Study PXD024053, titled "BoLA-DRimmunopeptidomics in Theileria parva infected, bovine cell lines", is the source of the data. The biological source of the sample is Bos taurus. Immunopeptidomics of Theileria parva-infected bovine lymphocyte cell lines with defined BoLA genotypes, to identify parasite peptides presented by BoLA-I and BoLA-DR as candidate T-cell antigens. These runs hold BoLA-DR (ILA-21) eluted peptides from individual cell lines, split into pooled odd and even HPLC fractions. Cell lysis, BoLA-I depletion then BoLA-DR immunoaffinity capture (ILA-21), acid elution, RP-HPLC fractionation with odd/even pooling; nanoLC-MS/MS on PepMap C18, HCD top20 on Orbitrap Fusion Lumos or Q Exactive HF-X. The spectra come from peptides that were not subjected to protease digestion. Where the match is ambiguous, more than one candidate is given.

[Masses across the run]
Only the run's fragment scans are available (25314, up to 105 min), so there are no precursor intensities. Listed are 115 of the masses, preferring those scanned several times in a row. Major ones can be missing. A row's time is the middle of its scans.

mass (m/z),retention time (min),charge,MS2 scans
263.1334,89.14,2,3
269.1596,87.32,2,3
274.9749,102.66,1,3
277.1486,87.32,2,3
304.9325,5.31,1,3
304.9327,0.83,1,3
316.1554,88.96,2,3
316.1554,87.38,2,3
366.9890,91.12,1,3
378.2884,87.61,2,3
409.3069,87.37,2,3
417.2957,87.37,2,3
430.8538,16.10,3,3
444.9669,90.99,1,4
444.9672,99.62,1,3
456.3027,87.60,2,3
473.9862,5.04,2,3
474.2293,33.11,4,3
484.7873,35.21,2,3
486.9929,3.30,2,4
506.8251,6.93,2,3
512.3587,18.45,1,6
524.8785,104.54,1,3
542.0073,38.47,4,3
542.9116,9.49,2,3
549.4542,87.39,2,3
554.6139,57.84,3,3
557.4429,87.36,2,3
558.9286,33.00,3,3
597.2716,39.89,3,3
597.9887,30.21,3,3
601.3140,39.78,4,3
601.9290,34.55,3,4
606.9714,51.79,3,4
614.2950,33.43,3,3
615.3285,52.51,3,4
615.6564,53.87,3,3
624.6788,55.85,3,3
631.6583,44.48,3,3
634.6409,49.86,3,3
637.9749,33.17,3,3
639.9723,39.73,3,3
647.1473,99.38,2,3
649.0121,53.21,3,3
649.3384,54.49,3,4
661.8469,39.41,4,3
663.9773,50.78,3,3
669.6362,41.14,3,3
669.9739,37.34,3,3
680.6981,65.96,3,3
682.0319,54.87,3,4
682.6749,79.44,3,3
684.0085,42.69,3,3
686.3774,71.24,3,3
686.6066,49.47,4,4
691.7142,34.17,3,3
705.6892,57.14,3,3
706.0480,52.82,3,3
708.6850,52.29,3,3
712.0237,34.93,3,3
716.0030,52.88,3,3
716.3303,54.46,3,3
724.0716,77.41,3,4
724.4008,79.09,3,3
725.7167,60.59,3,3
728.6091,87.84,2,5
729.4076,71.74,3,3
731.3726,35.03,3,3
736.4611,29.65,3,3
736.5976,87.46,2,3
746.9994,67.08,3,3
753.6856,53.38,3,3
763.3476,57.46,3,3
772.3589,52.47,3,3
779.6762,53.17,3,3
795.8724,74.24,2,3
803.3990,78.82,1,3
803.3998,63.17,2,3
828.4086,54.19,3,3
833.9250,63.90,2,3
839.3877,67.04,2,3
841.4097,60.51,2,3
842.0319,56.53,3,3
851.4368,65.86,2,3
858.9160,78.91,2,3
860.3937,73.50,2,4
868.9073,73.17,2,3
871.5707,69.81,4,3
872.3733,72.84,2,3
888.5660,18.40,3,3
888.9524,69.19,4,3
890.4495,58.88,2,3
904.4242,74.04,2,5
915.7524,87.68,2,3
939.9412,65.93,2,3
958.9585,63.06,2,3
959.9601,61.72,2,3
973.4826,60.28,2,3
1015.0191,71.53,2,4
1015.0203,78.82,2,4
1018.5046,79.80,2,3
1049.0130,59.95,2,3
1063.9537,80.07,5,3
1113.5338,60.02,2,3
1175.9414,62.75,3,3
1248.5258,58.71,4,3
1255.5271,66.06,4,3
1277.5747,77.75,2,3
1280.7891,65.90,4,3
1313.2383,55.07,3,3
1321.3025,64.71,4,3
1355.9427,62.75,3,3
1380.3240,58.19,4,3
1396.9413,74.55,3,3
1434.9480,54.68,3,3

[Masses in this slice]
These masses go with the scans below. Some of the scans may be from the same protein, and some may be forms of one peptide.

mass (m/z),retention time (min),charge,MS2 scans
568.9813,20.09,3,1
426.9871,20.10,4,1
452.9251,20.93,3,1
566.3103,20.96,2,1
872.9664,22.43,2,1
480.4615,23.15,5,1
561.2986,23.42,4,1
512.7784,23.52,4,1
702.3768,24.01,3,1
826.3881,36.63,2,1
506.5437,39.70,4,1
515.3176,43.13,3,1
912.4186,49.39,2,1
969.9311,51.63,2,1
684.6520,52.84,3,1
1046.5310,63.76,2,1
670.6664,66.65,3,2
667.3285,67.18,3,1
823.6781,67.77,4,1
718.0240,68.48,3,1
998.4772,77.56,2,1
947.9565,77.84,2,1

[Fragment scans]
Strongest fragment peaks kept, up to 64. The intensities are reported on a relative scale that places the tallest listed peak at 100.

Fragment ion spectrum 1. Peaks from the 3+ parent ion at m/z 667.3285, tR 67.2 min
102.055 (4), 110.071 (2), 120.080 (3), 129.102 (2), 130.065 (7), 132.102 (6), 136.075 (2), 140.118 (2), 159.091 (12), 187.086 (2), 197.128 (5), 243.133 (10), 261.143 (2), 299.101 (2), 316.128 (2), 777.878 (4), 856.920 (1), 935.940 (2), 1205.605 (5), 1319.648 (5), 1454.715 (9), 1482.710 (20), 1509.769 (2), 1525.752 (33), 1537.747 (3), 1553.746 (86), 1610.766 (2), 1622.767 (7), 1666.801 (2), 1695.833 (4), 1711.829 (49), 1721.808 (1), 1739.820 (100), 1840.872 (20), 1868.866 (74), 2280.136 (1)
Leading candidate: SDRAIFMLRDGGYAWEI
Posterior probability: 90%
Runners-up: none close
Peak assignments:
  132.102 y1
  261.143 y2
  1205.605 b10
  1319.648 b12
  1482.710 b13
  1553.746 b14
  1739.820 b15
  1868.866 b16
  243.133 y2-18
  1721.808 b15-18
  1454.715 a13
  1525.752 a14
  1711.829 a15
  1840.872 a16
  316.128 WE internal
  102.055 immonium E
  120.080 immonium F
  136.075 immonium Y
  159.091 immonium W

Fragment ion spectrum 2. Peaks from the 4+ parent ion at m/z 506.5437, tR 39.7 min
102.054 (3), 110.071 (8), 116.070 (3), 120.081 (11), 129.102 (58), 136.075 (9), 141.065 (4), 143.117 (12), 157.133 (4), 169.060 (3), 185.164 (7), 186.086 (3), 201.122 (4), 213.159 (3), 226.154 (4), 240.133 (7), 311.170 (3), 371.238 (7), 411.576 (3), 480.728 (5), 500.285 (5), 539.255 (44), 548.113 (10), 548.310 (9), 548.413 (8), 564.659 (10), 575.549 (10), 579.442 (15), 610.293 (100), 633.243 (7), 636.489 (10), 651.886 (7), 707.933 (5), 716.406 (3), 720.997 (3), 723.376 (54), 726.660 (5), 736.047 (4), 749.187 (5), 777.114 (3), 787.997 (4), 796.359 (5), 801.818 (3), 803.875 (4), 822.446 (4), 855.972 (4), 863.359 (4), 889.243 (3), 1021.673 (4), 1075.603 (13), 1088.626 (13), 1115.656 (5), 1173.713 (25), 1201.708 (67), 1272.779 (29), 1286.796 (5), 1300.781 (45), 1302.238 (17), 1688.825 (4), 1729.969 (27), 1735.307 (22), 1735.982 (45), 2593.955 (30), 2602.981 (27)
Leading candidate: GKFM[+15.9949]KPGKVVLVLAGRYSG
Posterior probability: 85%
Runners-up: none close
Peak assignments:
  539.255 y5
  610.293 y6
  723.376 y7
  822.446 y8
  1088.626 b10
  1201.708 b11
  1300.781 b12
  1115.656 y11-18
  1173.713 a11
  1272.779 a12
  120.081 immonium F
  136.075 immonium Y

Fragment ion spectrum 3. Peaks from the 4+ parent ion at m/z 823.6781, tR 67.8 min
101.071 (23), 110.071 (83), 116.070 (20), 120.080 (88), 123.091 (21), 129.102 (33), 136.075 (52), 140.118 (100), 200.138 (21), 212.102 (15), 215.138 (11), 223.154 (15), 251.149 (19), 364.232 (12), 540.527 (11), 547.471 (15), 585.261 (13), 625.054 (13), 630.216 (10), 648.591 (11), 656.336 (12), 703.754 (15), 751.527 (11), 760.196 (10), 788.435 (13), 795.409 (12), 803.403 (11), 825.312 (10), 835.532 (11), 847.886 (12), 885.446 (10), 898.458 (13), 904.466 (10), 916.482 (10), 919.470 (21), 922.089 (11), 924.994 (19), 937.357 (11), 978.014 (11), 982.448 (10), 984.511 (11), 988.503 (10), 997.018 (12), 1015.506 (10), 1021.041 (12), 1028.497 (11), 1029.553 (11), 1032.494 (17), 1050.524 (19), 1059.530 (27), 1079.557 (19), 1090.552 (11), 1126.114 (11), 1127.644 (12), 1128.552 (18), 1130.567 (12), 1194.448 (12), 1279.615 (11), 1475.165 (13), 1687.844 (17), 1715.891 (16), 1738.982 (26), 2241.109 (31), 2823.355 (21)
Leading candidate: no confident match

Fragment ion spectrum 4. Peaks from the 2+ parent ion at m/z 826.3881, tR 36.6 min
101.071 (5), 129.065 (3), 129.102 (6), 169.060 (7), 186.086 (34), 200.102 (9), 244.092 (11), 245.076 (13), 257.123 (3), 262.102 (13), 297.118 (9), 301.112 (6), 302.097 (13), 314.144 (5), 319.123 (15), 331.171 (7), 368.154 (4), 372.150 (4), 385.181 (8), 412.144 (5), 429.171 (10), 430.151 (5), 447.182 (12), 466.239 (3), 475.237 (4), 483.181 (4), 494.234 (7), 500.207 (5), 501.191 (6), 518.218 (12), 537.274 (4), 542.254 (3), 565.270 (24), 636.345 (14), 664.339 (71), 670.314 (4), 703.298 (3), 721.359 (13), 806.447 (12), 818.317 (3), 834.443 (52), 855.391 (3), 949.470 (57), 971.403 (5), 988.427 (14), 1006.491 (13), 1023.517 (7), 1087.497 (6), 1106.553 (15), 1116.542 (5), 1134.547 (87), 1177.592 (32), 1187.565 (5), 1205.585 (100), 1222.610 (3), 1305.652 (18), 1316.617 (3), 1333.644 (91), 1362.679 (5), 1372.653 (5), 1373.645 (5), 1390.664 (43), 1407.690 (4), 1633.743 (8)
Leading candidate: SSRYAVGLDGQAQGQD
Posterior probability: 99%
Runners-up: none close
Peak assignments:
  262.102 y2
  319.123 y3
  447.182 y4
  518.218 y5
  703.298 y7
  818.317 y8
  988.427 y10
  1087.497 y11
  331.171 b3
  494.234 b4
  565.270 b5
  664.339 b6
  721.359 b7
  834.443 b8
  949.470 b9
  475.237 b9(2+)
  1006.491 b10
  1134.547 b11
  1205.585 b12
  1333.644 b13
  1390.664 b14
  244.092 y2-18
  245.076 y2-17
  301.112 y3-18
  302.097 y3-17
  429.171 y4-18
  430.151 y4-17
  500.207 y5-18
  501.191 y5-17
  971.403 y10-17
  314.144 b3-17
  1116.542 b11-18
  1187.565 b12-18
  1316.617 b13-17
  1372.653 b14-18
  1373.645 b14-17
  466.239 a4
  537.274 a5
  636.345 a6
  806.447 a8
  1106.553 a11
  1177.592 a12
  1305.652 a13
  1362.679 a14
  186.086 GQ internal
  200.102 QA internal
  257.123 GQA internal
  372.150 DGQA internal
  385.181 GQAQ internal
  101.071 immonium Q

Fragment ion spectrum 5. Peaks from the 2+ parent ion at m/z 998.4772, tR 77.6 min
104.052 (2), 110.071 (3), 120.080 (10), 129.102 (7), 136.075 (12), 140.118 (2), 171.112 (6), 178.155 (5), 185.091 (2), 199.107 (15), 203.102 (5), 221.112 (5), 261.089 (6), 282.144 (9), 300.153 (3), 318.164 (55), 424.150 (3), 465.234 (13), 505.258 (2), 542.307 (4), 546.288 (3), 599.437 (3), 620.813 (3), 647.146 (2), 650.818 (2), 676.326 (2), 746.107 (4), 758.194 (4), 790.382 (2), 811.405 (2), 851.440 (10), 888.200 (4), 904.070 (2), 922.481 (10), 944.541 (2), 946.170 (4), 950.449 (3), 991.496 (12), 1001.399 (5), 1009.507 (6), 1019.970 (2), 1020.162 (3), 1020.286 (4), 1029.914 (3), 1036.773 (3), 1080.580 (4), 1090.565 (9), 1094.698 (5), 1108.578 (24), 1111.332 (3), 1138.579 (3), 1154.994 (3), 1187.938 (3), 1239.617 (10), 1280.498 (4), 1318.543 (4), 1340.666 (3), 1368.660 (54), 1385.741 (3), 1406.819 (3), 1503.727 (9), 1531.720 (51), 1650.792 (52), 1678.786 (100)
Leading candidate: AAREFLYASVMEYFPTT
Posterior probability: 99%
Runners-up: none close
Peak assignments:
  221.112 y2
  318.164 y3
  465.234 y4
  851.440 b7
  922.481 b8
  1009.507 b9
  505.258 b9(2+)
  1108.578 b10
  1239.617 b11
  1368.660 b12
  1531.720 b13
  1678.786 b14
  203.102 y2-18
  300.153 y3-18
  991.496 b9-18
  1090.565 b10-18
  676.326 b12-17(2+)
  1080.580 a10
  1340.666 a12
  1503.727 a13
  1650.792 a14
  171.112 PT-28 internal
  199.107 PT internal
  261.089 ME internal
  424.150 MEY internal
  104.052 immonium M
  120.080 immonium F
  136.075 immonium Y

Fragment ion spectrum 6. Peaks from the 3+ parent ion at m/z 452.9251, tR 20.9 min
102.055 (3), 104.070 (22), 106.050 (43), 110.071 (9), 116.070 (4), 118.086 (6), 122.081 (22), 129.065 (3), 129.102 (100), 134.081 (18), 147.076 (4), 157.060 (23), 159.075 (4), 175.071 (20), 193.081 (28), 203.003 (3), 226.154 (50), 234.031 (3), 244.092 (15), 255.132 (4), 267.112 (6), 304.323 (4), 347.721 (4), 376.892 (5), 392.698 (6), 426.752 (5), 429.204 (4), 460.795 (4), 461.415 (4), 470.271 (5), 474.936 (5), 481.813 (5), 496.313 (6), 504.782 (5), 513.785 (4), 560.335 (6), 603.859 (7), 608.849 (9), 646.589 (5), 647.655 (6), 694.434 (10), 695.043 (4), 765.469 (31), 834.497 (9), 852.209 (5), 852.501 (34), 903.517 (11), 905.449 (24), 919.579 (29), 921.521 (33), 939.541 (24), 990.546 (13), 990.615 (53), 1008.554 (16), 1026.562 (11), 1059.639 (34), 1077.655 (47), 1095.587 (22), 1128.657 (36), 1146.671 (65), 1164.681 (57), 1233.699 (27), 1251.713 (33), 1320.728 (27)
Leading candidate: PKPKRAAVAASSSS
Posterior probability: 90%
Runners-up: none close
Peak assignments:
  106.050 y1
  193.081 y2
  226.154 b2
  919.579 b9
  990.615 b10
  1077.655 b11
  1164.681 b12
  1251.713 b13
  175.071 y2-18
  1059.639 b11-18
  1146.671 b12-18
  1233.699 b13-18
  159.075 AS internal

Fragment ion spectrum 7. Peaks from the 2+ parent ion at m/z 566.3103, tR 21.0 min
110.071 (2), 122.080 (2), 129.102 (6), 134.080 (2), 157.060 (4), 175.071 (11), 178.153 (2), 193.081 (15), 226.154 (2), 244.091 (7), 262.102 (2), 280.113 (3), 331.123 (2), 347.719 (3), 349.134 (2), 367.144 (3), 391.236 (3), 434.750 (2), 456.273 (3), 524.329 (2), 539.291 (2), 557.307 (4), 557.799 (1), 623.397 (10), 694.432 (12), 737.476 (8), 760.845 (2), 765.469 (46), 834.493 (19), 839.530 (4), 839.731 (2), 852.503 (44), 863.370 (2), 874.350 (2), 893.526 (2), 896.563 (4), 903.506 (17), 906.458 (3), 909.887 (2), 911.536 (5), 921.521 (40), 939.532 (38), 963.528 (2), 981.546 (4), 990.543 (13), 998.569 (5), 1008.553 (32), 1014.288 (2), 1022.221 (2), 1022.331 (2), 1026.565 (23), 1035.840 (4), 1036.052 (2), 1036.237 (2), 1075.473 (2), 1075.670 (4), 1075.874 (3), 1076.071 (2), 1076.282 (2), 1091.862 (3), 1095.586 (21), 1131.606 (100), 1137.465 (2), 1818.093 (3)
Compared with scan 6, the neutral mass is about 225.15 Da lighter. Shared peaks include that scan's b2 and y2. Shifted by that mass: that scan's b9 to 694.432 (b7 here), b10 to 765.469 (b8 here), b11 to 852.503 (b9 here), b12 to 939.532 (b10 here), b13 to 1026.565 (b11 here).
Leading candidate: PKRAAVAASSSS
Posterior probability: 98%
Runners-up: none close
Peak assignments:
  193.081 y2
  280.113 y3
  367.144 y4
  906.458 y10
  226.154 b2
  524.329 b5
  623.397 b6
  694.432 b7
  347.719 b7(2+)
  765.469 b8
  852.503 b9
  939.532 b10
  1026.565 b11
  175.071 y2-18
  262.102 y3-18
  349.134 y4-18
  834.493 b9-18
  921.521 b10-18
  1008.553 b11-18
  737.476 a8
  911.536 a10
  998.569 a11
  557.307 p-18(2+)
  557.799 p-17(2+)
  1131.606 p

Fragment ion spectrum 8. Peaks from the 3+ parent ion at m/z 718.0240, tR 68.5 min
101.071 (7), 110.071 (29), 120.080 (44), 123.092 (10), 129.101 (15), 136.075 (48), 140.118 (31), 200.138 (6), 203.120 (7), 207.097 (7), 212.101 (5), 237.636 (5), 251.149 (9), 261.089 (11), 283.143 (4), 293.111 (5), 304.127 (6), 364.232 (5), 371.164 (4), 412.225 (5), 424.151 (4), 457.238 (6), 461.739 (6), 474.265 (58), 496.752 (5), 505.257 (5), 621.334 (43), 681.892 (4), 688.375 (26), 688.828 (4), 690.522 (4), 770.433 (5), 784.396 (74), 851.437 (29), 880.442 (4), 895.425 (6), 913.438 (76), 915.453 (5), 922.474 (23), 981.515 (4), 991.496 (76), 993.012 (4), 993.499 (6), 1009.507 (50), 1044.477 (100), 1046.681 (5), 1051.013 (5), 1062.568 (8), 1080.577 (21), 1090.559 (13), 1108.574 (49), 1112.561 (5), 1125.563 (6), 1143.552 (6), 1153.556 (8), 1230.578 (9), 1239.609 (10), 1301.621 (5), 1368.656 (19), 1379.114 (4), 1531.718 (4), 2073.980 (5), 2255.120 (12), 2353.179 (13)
Relative to scan 5, this peptide measures about 156.11 Da heavier. Recurring here: that scan's b7, b8, b9, b9(2+), b10, b11, b12 and b13. Moved by the same mass: that scan's y3 to 474.265 (y4 here), y4 to 621.334 (y5 here).
Leading candidate: AAREFLYASVMEYFPTTR
Posterior probability: 99%
Runners-up: none close
Peak assignments:
  474.265 y4
  237.636 y4(2+)
  621.334 y5
  784.396 y6
  913.438 y7
  1044.477 y8
  1143.552 y9
  1230.578 y10
  1301.621 y11
  688.375 b6
  851.437 b7
  922.474 b8
  461.739 b8(2+)
  1009.507 b9
  505.257 b9(2+)
  1108.574 b10
  1239.609 b11
  1368.656 b12
  1531.718 b13
  457.238 y4-17
  895.425 y7-18
  991.496 b9-18
  1090.559 b10-18
  981.515 a9
  1080.577 a10
  261.089 ME internal
  293.111 EY internal
  424.151 MEY internal
  120.080 immonium F
  136.075 immonium Y

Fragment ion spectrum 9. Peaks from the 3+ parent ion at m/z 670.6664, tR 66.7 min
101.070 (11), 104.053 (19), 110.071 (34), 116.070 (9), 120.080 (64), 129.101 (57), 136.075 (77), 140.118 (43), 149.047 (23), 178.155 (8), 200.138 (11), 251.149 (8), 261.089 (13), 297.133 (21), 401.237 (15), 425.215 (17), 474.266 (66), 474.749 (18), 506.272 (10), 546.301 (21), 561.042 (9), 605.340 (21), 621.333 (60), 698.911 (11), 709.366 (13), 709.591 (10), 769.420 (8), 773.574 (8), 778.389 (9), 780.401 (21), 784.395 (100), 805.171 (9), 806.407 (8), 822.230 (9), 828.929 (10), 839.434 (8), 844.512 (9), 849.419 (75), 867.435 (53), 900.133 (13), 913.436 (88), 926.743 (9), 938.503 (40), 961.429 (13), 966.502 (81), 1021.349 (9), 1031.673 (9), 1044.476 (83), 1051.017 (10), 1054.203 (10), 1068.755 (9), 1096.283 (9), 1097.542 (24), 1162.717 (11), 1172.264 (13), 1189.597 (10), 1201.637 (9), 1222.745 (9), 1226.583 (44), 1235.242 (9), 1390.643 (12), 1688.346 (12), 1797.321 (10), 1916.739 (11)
Compared with scan 8, the neutral mass is about 142.07 Da lighter. Shared peaks include scan 8's y4, y5, y6, y7 and y8. Moved by the same mass: scan 8's b6 to 546.301 (b4 here), b7 to 709.366 (b5 here), b8 to 780.401 (b6 here), b9 to 867.435 (b7 here), b10 to 966.502 (b8 here).
Leading candidate: REFLYASVMEYFPTTR
Posterior probability: 99%
Runners-up: none close
Peak assignments:
  474.266 y4
  621.333 y5
  784.395 y6
  913.436 y7
  1044.476 y8
  546.301 b4
  709.366 b5
  780.401 b6
  867.435 b7
  966.502 b8
  1097.542 b9
  1226.583 b10
  849.419 b7-18
  425.215 b7-18(2+)
  474.749 b8-18(2+)
  839.434 a7
  938.503 a8
  261.089 ME internal
  104.053 immonium M
  120.080 immonium F
  136.075 immonium Y

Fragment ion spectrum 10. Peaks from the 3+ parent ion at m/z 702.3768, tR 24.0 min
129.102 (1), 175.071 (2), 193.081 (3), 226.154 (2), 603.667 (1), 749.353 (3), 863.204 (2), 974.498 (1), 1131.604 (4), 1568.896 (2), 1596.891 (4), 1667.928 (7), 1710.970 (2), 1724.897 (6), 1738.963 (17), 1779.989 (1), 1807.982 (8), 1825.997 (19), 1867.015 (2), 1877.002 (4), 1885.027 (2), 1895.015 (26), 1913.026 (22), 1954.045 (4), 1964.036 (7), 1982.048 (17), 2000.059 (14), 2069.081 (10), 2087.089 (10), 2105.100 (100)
Compared with scan 6, this peptide measures about 748.36 Da heavier. Shared peaks include scan 6's y2. Shifted by that mass: that scan's b2 to 974.498 (b9 here), b9 to 1667.928 (b16 here), b10 to 1738.963 (b17 here), b11 to 1825.997 (b18 here), b12 to 1913.026 (b19 here).
Leading candidate: GFREGTTPKPKRAAVAASSSS
Posterior probability: 90%
Runners-up: none close
Peak assignments:
  193.081 y2
  1131.604 y12
  749.353 b7
  974.498 b9
  1596.891 b15
  1667.928 b16
  1738.963 b17
  1825.997 b18
  1913.026 b19
  2000.059 b20
  175.071 y2-18
  1807.982 b18-18
  1895.015 b19-18
  1982.048 b20-18
  1568.896 a15
  1710.970 a17
  1885.027 a19
  2105.100 p
  226.154 PK internal

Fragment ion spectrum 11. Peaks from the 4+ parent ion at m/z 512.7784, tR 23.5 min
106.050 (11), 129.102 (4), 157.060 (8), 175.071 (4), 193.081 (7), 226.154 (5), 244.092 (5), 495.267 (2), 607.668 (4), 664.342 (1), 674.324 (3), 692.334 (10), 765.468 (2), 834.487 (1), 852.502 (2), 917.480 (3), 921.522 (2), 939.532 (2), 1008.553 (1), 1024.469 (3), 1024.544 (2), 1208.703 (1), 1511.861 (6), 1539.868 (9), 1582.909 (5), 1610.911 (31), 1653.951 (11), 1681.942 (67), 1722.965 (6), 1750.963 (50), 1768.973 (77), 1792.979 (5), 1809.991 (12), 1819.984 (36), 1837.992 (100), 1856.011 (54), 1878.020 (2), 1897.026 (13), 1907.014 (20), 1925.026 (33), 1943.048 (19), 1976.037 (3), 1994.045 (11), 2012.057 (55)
Compared with scan 10, the neutral mass is about 57.02 Da lighter. Shared peaks include that scan's y2. Shifted by that mass: scan 10's b7 to 692.334 (b6 here), b9 to 917.480 (b8 here), b15 to 1539.868 (b14 here), b16 to 1610.911 (b15 here), b17 to 1681.942 (b16 here).
Leading candidate: FREGTTPKPKRAAVAASSSS
Posterior probability: 90%
Runners-up: none close
Peak assignments:
  106.050 y1
  193.081 y2
  692.334 b6
  917.480 b8
  1539.868 b14
  1610.911 b15
  1681.942 b16
  1768.973 b17
  1856.011 b18
  1943.048 b19
  175.071 y2-18
  674.324 b6-18
  1750.963 b17-18
  1837.992 b18-18
  1925.026 b19-18
  664.342 a6
  1582.909 a15
  1653.951 a16
  1024.544 p(2+)
  226.154 PK internal

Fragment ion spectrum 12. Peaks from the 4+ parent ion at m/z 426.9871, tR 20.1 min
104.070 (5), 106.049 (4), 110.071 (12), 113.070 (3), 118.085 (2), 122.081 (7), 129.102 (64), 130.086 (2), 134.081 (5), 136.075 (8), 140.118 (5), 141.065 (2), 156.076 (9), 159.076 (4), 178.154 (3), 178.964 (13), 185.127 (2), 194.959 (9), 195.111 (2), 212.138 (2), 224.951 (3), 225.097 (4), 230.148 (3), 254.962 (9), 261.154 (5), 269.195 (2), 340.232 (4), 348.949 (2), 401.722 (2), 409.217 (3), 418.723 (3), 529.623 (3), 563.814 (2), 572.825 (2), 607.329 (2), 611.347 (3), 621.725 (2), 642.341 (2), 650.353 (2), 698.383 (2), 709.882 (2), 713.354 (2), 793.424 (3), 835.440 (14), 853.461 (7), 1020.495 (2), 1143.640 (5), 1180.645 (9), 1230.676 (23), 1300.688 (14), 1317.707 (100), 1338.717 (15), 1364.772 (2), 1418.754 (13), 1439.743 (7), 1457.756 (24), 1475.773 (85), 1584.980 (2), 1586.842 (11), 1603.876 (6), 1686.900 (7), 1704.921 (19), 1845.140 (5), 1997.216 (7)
Leading candidate: TKGTSSFGKRRNKTH
Posterior probability: 99%
Runners-up: none close
Peak assignments:
  156.076 y1
  1143.640 y9
  1230.676 y10
  1317.707 y11
  1418.754 y12
  709.882 y12(2+)
  1475.773 y13
  1603.876 y14
  401.722 y14(4+)
  230.148 b2
  563.814 y9-17(2+)
  607.329 y10-17(2+)
  1300.688 y11-17
  650.353 y11-18(2+)
  1457.756 y13-18
  1586.842 y14-17
  212.138 b2-18
  1704.921 p
  141.065 GT-18 internal
  159.076 GT internal
  110.071 immonium H

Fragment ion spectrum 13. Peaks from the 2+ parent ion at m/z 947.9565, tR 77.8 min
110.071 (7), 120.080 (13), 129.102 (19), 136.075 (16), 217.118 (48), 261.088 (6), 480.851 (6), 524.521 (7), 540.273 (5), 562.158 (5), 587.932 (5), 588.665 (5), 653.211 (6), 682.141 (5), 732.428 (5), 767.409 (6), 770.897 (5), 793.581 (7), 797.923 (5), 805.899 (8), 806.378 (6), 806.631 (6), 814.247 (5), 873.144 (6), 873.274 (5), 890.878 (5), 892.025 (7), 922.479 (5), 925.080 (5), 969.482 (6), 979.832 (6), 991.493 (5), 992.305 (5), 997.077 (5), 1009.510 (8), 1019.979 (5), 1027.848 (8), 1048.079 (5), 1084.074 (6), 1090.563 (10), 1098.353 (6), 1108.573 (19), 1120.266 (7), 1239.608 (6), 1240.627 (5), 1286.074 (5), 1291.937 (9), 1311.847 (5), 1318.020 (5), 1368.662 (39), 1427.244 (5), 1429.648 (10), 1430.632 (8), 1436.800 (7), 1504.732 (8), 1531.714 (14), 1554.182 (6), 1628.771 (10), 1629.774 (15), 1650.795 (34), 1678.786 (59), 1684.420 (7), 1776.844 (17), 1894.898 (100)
Relative to scan 5, this peptide measures about 101.04 Da lighter. Recurring here: scan 5's b8, b9, b10, b11, b12, b13 and b14. Moved by the same mass: that scan's y3 to 217.118 (y2 here).
Leading candidate: AAREFLYASVMEYFPT
Posterior probability: 90%
Runners-up: none close
Peak assignments:
  217.118 y2
  922.479 b8
  1009.510 b9
  1108.573 b10
  1239.608 b11
  1368.662 b12
  1531.714 b13
  1678.786 b14
  991.493 b9-18
  1090.563 b10-18
  1650.795 a14
  1894.898 p
  120.080 immonium F
  136.075 immonium Y

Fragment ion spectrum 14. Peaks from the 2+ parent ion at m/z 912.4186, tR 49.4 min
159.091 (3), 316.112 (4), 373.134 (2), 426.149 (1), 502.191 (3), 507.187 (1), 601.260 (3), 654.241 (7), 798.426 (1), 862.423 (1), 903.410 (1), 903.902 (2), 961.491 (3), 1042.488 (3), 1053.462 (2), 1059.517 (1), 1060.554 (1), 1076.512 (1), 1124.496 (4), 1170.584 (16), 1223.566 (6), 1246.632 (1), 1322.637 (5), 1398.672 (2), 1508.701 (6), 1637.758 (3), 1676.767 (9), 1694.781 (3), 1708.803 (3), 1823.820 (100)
Leading candidate: DAEWVVARDKPMYDE
Posterior probability: 99%
Runners-up: none close
Peak assignments:
  426.149 y3
  654.241 y5
  1053.462 y8
  1124.496 y9
  1223.566 y10
  1322.637 y11
  1508.701 y12
  1637.758 y13
  1708.803 y14
  316.112 b3
  502.191 b4
  601.260 b5
  1042.488 b9
  1170.584 b10
  1398.672 b12
  1676.767 b14
  903.410 p-18(2+)
  903.902 p-17(2+)
  1823.820 p
  507.187 PMYD internal
  159.091 immonium W

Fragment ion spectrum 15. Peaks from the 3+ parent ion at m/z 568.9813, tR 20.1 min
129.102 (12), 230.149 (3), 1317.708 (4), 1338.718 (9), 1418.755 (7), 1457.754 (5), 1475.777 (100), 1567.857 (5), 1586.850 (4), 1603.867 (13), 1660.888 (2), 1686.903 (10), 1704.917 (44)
Same neutral mass as scan 12, in a different charge state and at about the same time. The peaks in common include that scan's b2, y11, y12, y13 and y14.
Leading candidate: TKGTSSFGKRRNKTH
Posterior probability: 90%
Runners-up: none close
Peak assignments:
  1317.708 y11
  1418.755 y12
  1475.777 y13
  1603.867 y14
  230.149 b2
  1457.754 y13-18
  1586.850 y14-17
  1704.917 p

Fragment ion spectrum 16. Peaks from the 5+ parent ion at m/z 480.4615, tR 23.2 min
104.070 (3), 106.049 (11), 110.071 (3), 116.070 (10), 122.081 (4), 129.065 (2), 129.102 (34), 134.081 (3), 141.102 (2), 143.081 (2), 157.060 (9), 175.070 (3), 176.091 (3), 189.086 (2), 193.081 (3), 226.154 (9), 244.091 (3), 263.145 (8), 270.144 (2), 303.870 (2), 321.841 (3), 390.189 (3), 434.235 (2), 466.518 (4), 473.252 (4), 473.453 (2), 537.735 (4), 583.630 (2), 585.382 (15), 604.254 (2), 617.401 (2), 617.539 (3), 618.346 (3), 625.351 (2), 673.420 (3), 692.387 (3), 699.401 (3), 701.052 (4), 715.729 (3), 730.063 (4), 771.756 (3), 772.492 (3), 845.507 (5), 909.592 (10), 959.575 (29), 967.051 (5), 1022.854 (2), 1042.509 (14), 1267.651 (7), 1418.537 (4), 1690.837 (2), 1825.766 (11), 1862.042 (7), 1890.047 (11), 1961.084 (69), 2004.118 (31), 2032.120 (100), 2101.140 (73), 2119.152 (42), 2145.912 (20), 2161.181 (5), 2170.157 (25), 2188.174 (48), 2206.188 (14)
Against scan 10, this peptide measures about 293.16 Da heavier. Recurring here: that scan's y2. Shifted by that mass: that scan's b7 to 1042.509 (b9 here), b9 to 1267.651 (b11 here), b15 to 1890.047 (b17 here), b16 to 1961.084 (b18 here), b17 to 2032.120 (b19 here).
Leading candidate: RHGFREGTTPKPKRAAVAASSSS
Posterior probability: 90%
Runners-up: none close
Peak assignments:
  106.049 y1
  193.081 y2
  1042.509 b9
  1267.651 b11
  1890.047 b17
  1961.084 b18
  2032.120 b19
  2119.152 b20
  2206.188 b21
  175.070 y2-18
  2101.140 b20-18
  2188.174 b21-18
  1862.042 a17
  2004.118 a19
  143.081 AA internal
  226.154 PK internal
  110.071 immonium H

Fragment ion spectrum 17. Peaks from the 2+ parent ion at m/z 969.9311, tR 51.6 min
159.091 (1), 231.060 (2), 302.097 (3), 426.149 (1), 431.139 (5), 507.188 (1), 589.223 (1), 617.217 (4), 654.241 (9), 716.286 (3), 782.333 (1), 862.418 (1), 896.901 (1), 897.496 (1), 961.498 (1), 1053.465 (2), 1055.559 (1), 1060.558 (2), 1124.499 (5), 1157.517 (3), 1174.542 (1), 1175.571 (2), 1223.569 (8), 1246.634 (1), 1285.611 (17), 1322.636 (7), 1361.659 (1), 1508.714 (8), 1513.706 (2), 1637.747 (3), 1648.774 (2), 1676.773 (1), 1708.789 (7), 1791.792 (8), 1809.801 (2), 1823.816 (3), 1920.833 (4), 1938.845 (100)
Relative to scan 14, this peptide measures about 115.03 Da heavier. Recurring here: that scan's y5, y8, y9, y10, y11, y12, y13 and y14. Moved by the same mass: that scan's b3 to 431.139 (b4 here), b4 to 617.217 (b5 here), b5 to 716.286 (b6 here), b9 to 1157.517 (b10 here), b10 to 1285.611 (b11 here).
Leading candidate: DDAEWVVARDKPMYDE
Posterior probability: 99%
Runners-up: none close
Peak assignments:
  426.149 y3
  654.241 y5
  782.333 y6
  1053.465 y8
  1124.499 y9
  1223.569 y10
  1322.636 y11
  1508.714 y12
  1637.747 y13
  1708.789 y14
  1823.816 y15
  231.060 b2
  302.097 b3
  431.139 b4
  617.217 b5
  716.286 b6
  1157.517 b10
  1285.611 b11
  1513.706 b13
  1676.773 b14
  1791.792 b15
  589.223 a5
  1648.774 a14
  1938.845 p
  507.188 PMYD internal
  159.091 immonium W

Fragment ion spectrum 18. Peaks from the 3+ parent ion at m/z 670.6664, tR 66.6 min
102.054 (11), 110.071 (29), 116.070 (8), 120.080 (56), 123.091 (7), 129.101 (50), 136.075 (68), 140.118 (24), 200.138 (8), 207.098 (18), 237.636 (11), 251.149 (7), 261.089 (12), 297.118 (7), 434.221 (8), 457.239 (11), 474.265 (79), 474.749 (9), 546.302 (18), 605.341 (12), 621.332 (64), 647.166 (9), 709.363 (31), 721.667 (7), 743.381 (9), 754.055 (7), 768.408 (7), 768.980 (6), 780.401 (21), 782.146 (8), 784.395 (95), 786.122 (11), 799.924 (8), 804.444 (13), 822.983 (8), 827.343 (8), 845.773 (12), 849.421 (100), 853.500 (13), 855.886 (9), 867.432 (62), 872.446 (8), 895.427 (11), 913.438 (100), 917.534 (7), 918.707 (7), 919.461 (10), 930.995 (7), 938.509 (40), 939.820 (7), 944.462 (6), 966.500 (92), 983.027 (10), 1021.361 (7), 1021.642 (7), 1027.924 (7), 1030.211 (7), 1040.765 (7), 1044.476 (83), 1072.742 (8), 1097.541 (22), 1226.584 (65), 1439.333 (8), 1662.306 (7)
Same precursor as scan 9 and at about the same time. Recurring here: scan 9's b8, b9, b10, y4, y5, y6, y7 and y8.
Leading candidate: REFLYASVMEYFPTTR
Posterior probability: 99%
Runners-up: none close
Peak assignments:
  474.265 y4
  237.636 y4(2+)
  621.332 y5
  784.395 y6
  913.438 y7
  1044.476 y8
  546.302 b4
  709.363 b5
  780.401 b6
  867.432 b7
  434.221 b7(2+)
  966.500 b8
  1097.541 b9
  1226.584 b10
  457.239 y4-17
  895.427 y7-18
  849.421 b7-18
  474.749 b8-18(2+)
  938.509 a8
  261.089 ME internal
  102.054 immonium E
  120.080 immonium F
  136.075 immonium Y

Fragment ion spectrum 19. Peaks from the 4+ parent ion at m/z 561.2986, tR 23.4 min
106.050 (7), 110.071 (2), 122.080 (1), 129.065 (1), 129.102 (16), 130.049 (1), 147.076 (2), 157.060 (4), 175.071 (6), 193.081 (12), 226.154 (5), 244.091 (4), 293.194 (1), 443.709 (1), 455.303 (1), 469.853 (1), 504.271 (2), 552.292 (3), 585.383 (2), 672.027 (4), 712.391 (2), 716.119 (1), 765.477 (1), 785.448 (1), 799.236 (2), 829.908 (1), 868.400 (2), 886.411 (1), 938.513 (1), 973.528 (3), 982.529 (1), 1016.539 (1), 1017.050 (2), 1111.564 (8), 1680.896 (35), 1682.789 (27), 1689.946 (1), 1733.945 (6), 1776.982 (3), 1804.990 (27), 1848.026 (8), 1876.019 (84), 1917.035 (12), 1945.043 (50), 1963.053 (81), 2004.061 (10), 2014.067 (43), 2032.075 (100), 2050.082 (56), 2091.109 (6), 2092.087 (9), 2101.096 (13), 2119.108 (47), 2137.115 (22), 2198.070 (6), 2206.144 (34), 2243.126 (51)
Relative to scan 10, this peptide measures about 137.06 Da heavier. Shared peaks include that scan's y2. Moved by the same mass: that scan's b7 to 886.411 (b8 here), b9 to 1111.564 (b10 here), b15 to 1733.945 (b16 here), b16 to 1804.990 (b17 here), b17 to 1876.019 (b18 here).
Leading candidate: HGFREGTTPKPKRAAVAASSSS
Posterior probability: 90%
Runners-up: none close
Peak assignments:
  106.050 y1
  193.081 y2
  886.411 b8
  443.709 b8(2+)
  1111.564 b10
  1733.945 b16
  1804.990 b17
  1876.019 b18
  938.513 b18(2+)
  1963.053 b19
  2050.082 b20
  2137.115 b21
  175.071 y2-18
  1016.539 y11-18
  868.400 b8-18
  1945.043 b19-18
  2032.075 b20-18
  2119.108 b21-18
  1776.982 a17
  1848.026 a18
  226.154 PK internal
  110.071 immonium H

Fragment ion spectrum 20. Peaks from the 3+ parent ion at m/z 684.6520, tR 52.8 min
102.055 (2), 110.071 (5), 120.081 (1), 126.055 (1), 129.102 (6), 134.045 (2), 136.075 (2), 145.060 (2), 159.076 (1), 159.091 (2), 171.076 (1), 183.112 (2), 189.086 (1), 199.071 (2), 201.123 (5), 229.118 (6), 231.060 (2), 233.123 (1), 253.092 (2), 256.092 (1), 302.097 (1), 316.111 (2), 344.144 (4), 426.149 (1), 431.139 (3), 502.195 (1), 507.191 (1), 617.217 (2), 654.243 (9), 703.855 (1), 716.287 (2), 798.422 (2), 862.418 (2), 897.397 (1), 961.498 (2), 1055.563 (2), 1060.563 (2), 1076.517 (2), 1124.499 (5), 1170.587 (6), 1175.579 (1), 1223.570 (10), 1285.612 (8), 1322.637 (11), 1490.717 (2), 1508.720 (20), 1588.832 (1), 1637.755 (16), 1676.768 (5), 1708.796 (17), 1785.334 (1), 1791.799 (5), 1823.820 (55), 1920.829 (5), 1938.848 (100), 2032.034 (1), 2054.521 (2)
Compared with scan 17, the neutral mass is about 113.09 Da heavier. Recurring here: scan 17's y5, y9, y10, y11, y12, y13, y14 and y15. Moved by the same mass: scan 17's b2 to 344.144 (b3 here).
Leading candidate: IDDAEWVVARDKPMYDE
Posterior probability: 99%
Runners-up: none close
Peak assignments:
  426.149 y3
  654.243 y5
  1124.499 y9
  1223.570 y10
  1322.637 y11
  1508.720 y12
  1637.755 y13
  1708.796 y14
  1823.820 y15
  1938.848 y16
  229.118 b2
  344.144 b3
  1490.717 y12-18
  1920.829 y16-18
  201.123 a2
  231.060 DD internal
  302.097 DDA internal
  316.111 DAE internal
  431.139 DDAE internal
  502.195 DAEW internal
  507.191 PMYD internal
  102.055 immonium E
  136.075 immonium Y
  159.091 immonium W

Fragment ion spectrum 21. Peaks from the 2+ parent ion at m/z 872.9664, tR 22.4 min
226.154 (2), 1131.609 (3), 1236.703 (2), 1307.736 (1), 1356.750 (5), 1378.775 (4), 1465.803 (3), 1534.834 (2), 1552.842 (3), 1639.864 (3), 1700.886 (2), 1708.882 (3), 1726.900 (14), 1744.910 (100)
Against scan 11, the neutral mass is about 303.17 Da lighter. Shifted by that mass: that scan's b14 to 1236.703 (b12 here), b15 to 1307.736 (b13 here), b16 to 1378.775 (b14 here), b17 to 1465.803 (b15 here), b18 to 1552.842 (b16 here).
Leading candidate: EGTTPKPKRAAVAASSSS
Posterior probability: 90%
Runners-up: none close
Peak assignments:
  1131.609 y12
  1356.750 y14
  1236.703 b12
  1307.736 b13
  1378.775 b14
  1465.803 b15
  1552.842 b16
  1639.864 b17
  1534.834 b16-18
  1744.910 p

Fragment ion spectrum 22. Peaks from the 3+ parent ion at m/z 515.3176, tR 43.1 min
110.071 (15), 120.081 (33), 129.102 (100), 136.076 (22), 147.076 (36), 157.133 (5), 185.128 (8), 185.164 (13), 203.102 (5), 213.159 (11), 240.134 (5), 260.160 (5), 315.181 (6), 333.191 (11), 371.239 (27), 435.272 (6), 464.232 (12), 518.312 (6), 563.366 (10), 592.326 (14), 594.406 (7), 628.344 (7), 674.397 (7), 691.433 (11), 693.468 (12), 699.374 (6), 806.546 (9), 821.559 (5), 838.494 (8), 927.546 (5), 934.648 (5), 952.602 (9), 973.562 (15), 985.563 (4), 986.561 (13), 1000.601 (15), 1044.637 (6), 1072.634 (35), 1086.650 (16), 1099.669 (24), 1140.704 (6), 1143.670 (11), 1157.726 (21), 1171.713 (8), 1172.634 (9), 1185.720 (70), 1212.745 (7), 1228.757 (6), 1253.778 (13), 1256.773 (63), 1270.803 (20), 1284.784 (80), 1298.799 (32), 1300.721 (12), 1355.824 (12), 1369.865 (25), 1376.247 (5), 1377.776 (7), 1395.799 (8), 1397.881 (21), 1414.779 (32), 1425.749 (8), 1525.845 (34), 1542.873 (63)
Leading candidate: GKFMKPGKVVLVLAG
Posterior probability: 99%
Runners-up: none close
Peak assignments:
  147.076 y2
  260.160 y3
  333.191 b3
  464.232 b4
  592.326 b5
  973.562 b9
  1072.634 b10
  1185.720 b11
  1284.784 b12
  315.181 b3-18
  1044.637 a10
  1157.726 a11
  120.081 immonium F

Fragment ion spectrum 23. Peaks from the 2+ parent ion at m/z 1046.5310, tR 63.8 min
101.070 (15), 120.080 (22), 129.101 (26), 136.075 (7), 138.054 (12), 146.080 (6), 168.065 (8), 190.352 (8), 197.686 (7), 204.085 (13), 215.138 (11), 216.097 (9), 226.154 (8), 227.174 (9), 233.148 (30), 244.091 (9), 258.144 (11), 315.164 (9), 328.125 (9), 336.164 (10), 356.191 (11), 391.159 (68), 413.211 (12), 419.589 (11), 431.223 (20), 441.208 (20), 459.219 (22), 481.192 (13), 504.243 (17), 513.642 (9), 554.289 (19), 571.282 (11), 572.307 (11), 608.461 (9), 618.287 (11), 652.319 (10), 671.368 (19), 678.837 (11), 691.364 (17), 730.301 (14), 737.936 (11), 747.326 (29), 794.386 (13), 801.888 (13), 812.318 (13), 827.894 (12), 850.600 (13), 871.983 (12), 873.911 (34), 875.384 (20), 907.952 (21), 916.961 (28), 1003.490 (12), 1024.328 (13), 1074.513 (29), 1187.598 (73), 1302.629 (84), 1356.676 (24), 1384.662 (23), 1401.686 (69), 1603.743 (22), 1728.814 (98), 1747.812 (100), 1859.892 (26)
Leading candidate: FDQLNEGAKALDVGSGSGILT
Posterior probability: 99%
Runners-up: none close
Peak assignments:
  233.148 y2
  691.364 y8
  391.159 b3
  504.243 b4
  618.287 b5
  747.326 b6
  875.384 b8
  1003.490 b9
  1074.513 b10
  1187.598 b11
  1302.629 b12
  1401.686 b13
  801.888 b16(2+)
  873.911 b18(2+)
  1859.892 b19
  215.138 y2-18
  730.301 b6-17
  1384.662 b13-17
  1728.814 b18-18
  216.097 DQ-28 internal
  227.174 IL internal
  244.091 DQ internal
  258.144 SGI internal
  315.164 GSGI internal
  356.191 QLN internal
  101.070 immonium Q
  120.080 immonium F

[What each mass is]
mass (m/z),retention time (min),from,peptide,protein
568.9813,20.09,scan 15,TKGTSSFGKRRNKTH,RPL37
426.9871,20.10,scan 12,TKGTSSFGKRRNKTH,RPL37
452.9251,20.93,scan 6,PKPKRAAVAASSSS,RPL37
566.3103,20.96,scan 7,PKRAAVAASSSS,RPL37
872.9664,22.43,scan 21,EGTTPKPKRAAVAASSSS,RPL37
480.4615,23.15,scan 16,RHGFREGTTPKPKRAAVAASSSS,RPL37
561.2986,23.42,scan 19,HGFREGTTPKPKRAAVAASSSS,RPL37
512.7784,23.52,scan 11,FREGTTPKPKRAAVAASSSS,RPL37
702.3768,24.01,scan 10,GFREGTTPKPKRAAVAASSSS,RPL37
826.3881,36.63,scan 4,SSRYAVGLDGQAQGQD,PLD4
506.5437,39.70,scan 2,GKFM[+15.9949]KPGKVVLVLAGRYSG,RPL27
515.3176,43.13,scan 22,GKFMKPGKVVLVLAG,RPL27
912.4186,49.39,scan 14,DAEWVVARDKPMYDE,EHD3
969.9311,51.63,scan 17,DDAEWVVARDKPMYDE,EHD3
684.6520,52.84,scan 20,IDDAEWVVARDKPMYDE,EHD3
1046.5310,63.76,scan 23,FDQLNEGAKALDVGSGSGILT,PCMT1
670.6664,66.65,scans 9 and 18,REFLYASVMEYFPTTR,PLD4
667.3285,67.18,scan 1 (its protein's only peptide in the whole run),SDRAIFMLRDGGYAWEI,MESD (rests on one peptide)
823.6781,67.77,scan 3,unassigned,-
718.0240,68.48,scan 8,AAREFLYASVMEYFPTTR,PLD4
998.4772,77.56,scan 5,AAREFLYASVMEYFPTT,PLD4
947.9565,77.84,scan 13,AAREFLYASVMEYFPT,PLD4

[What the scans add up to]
- Scans 2 and 22: 2 peptides of Large ribosomal subunit protein eL27 (RPL27, P61356). These scans cover residues 2-20 of its 136 residues.
- Scans 4, 5, 8, 9, 13 and 18: 5 peptides of spleen exonuclease (PLD4, A0AAA9RYQ6). These scans cover residues 491-508 and 648-663 of its 668 residues.
- Scans 6, 7, 10, 11, 12, 15, 16, 19 and 21: 8 peptides of Large ribosomal subunit protein eL37 (RPL37, P79244). These scans cover residues 2-16 and 75-97 of its 97 residues.
- Scans 14, 17 and 20: 3 peptides of EH domain containing 3 (EHD3, A5D7E1). These scans cover residues 434-450 of its 535 residues.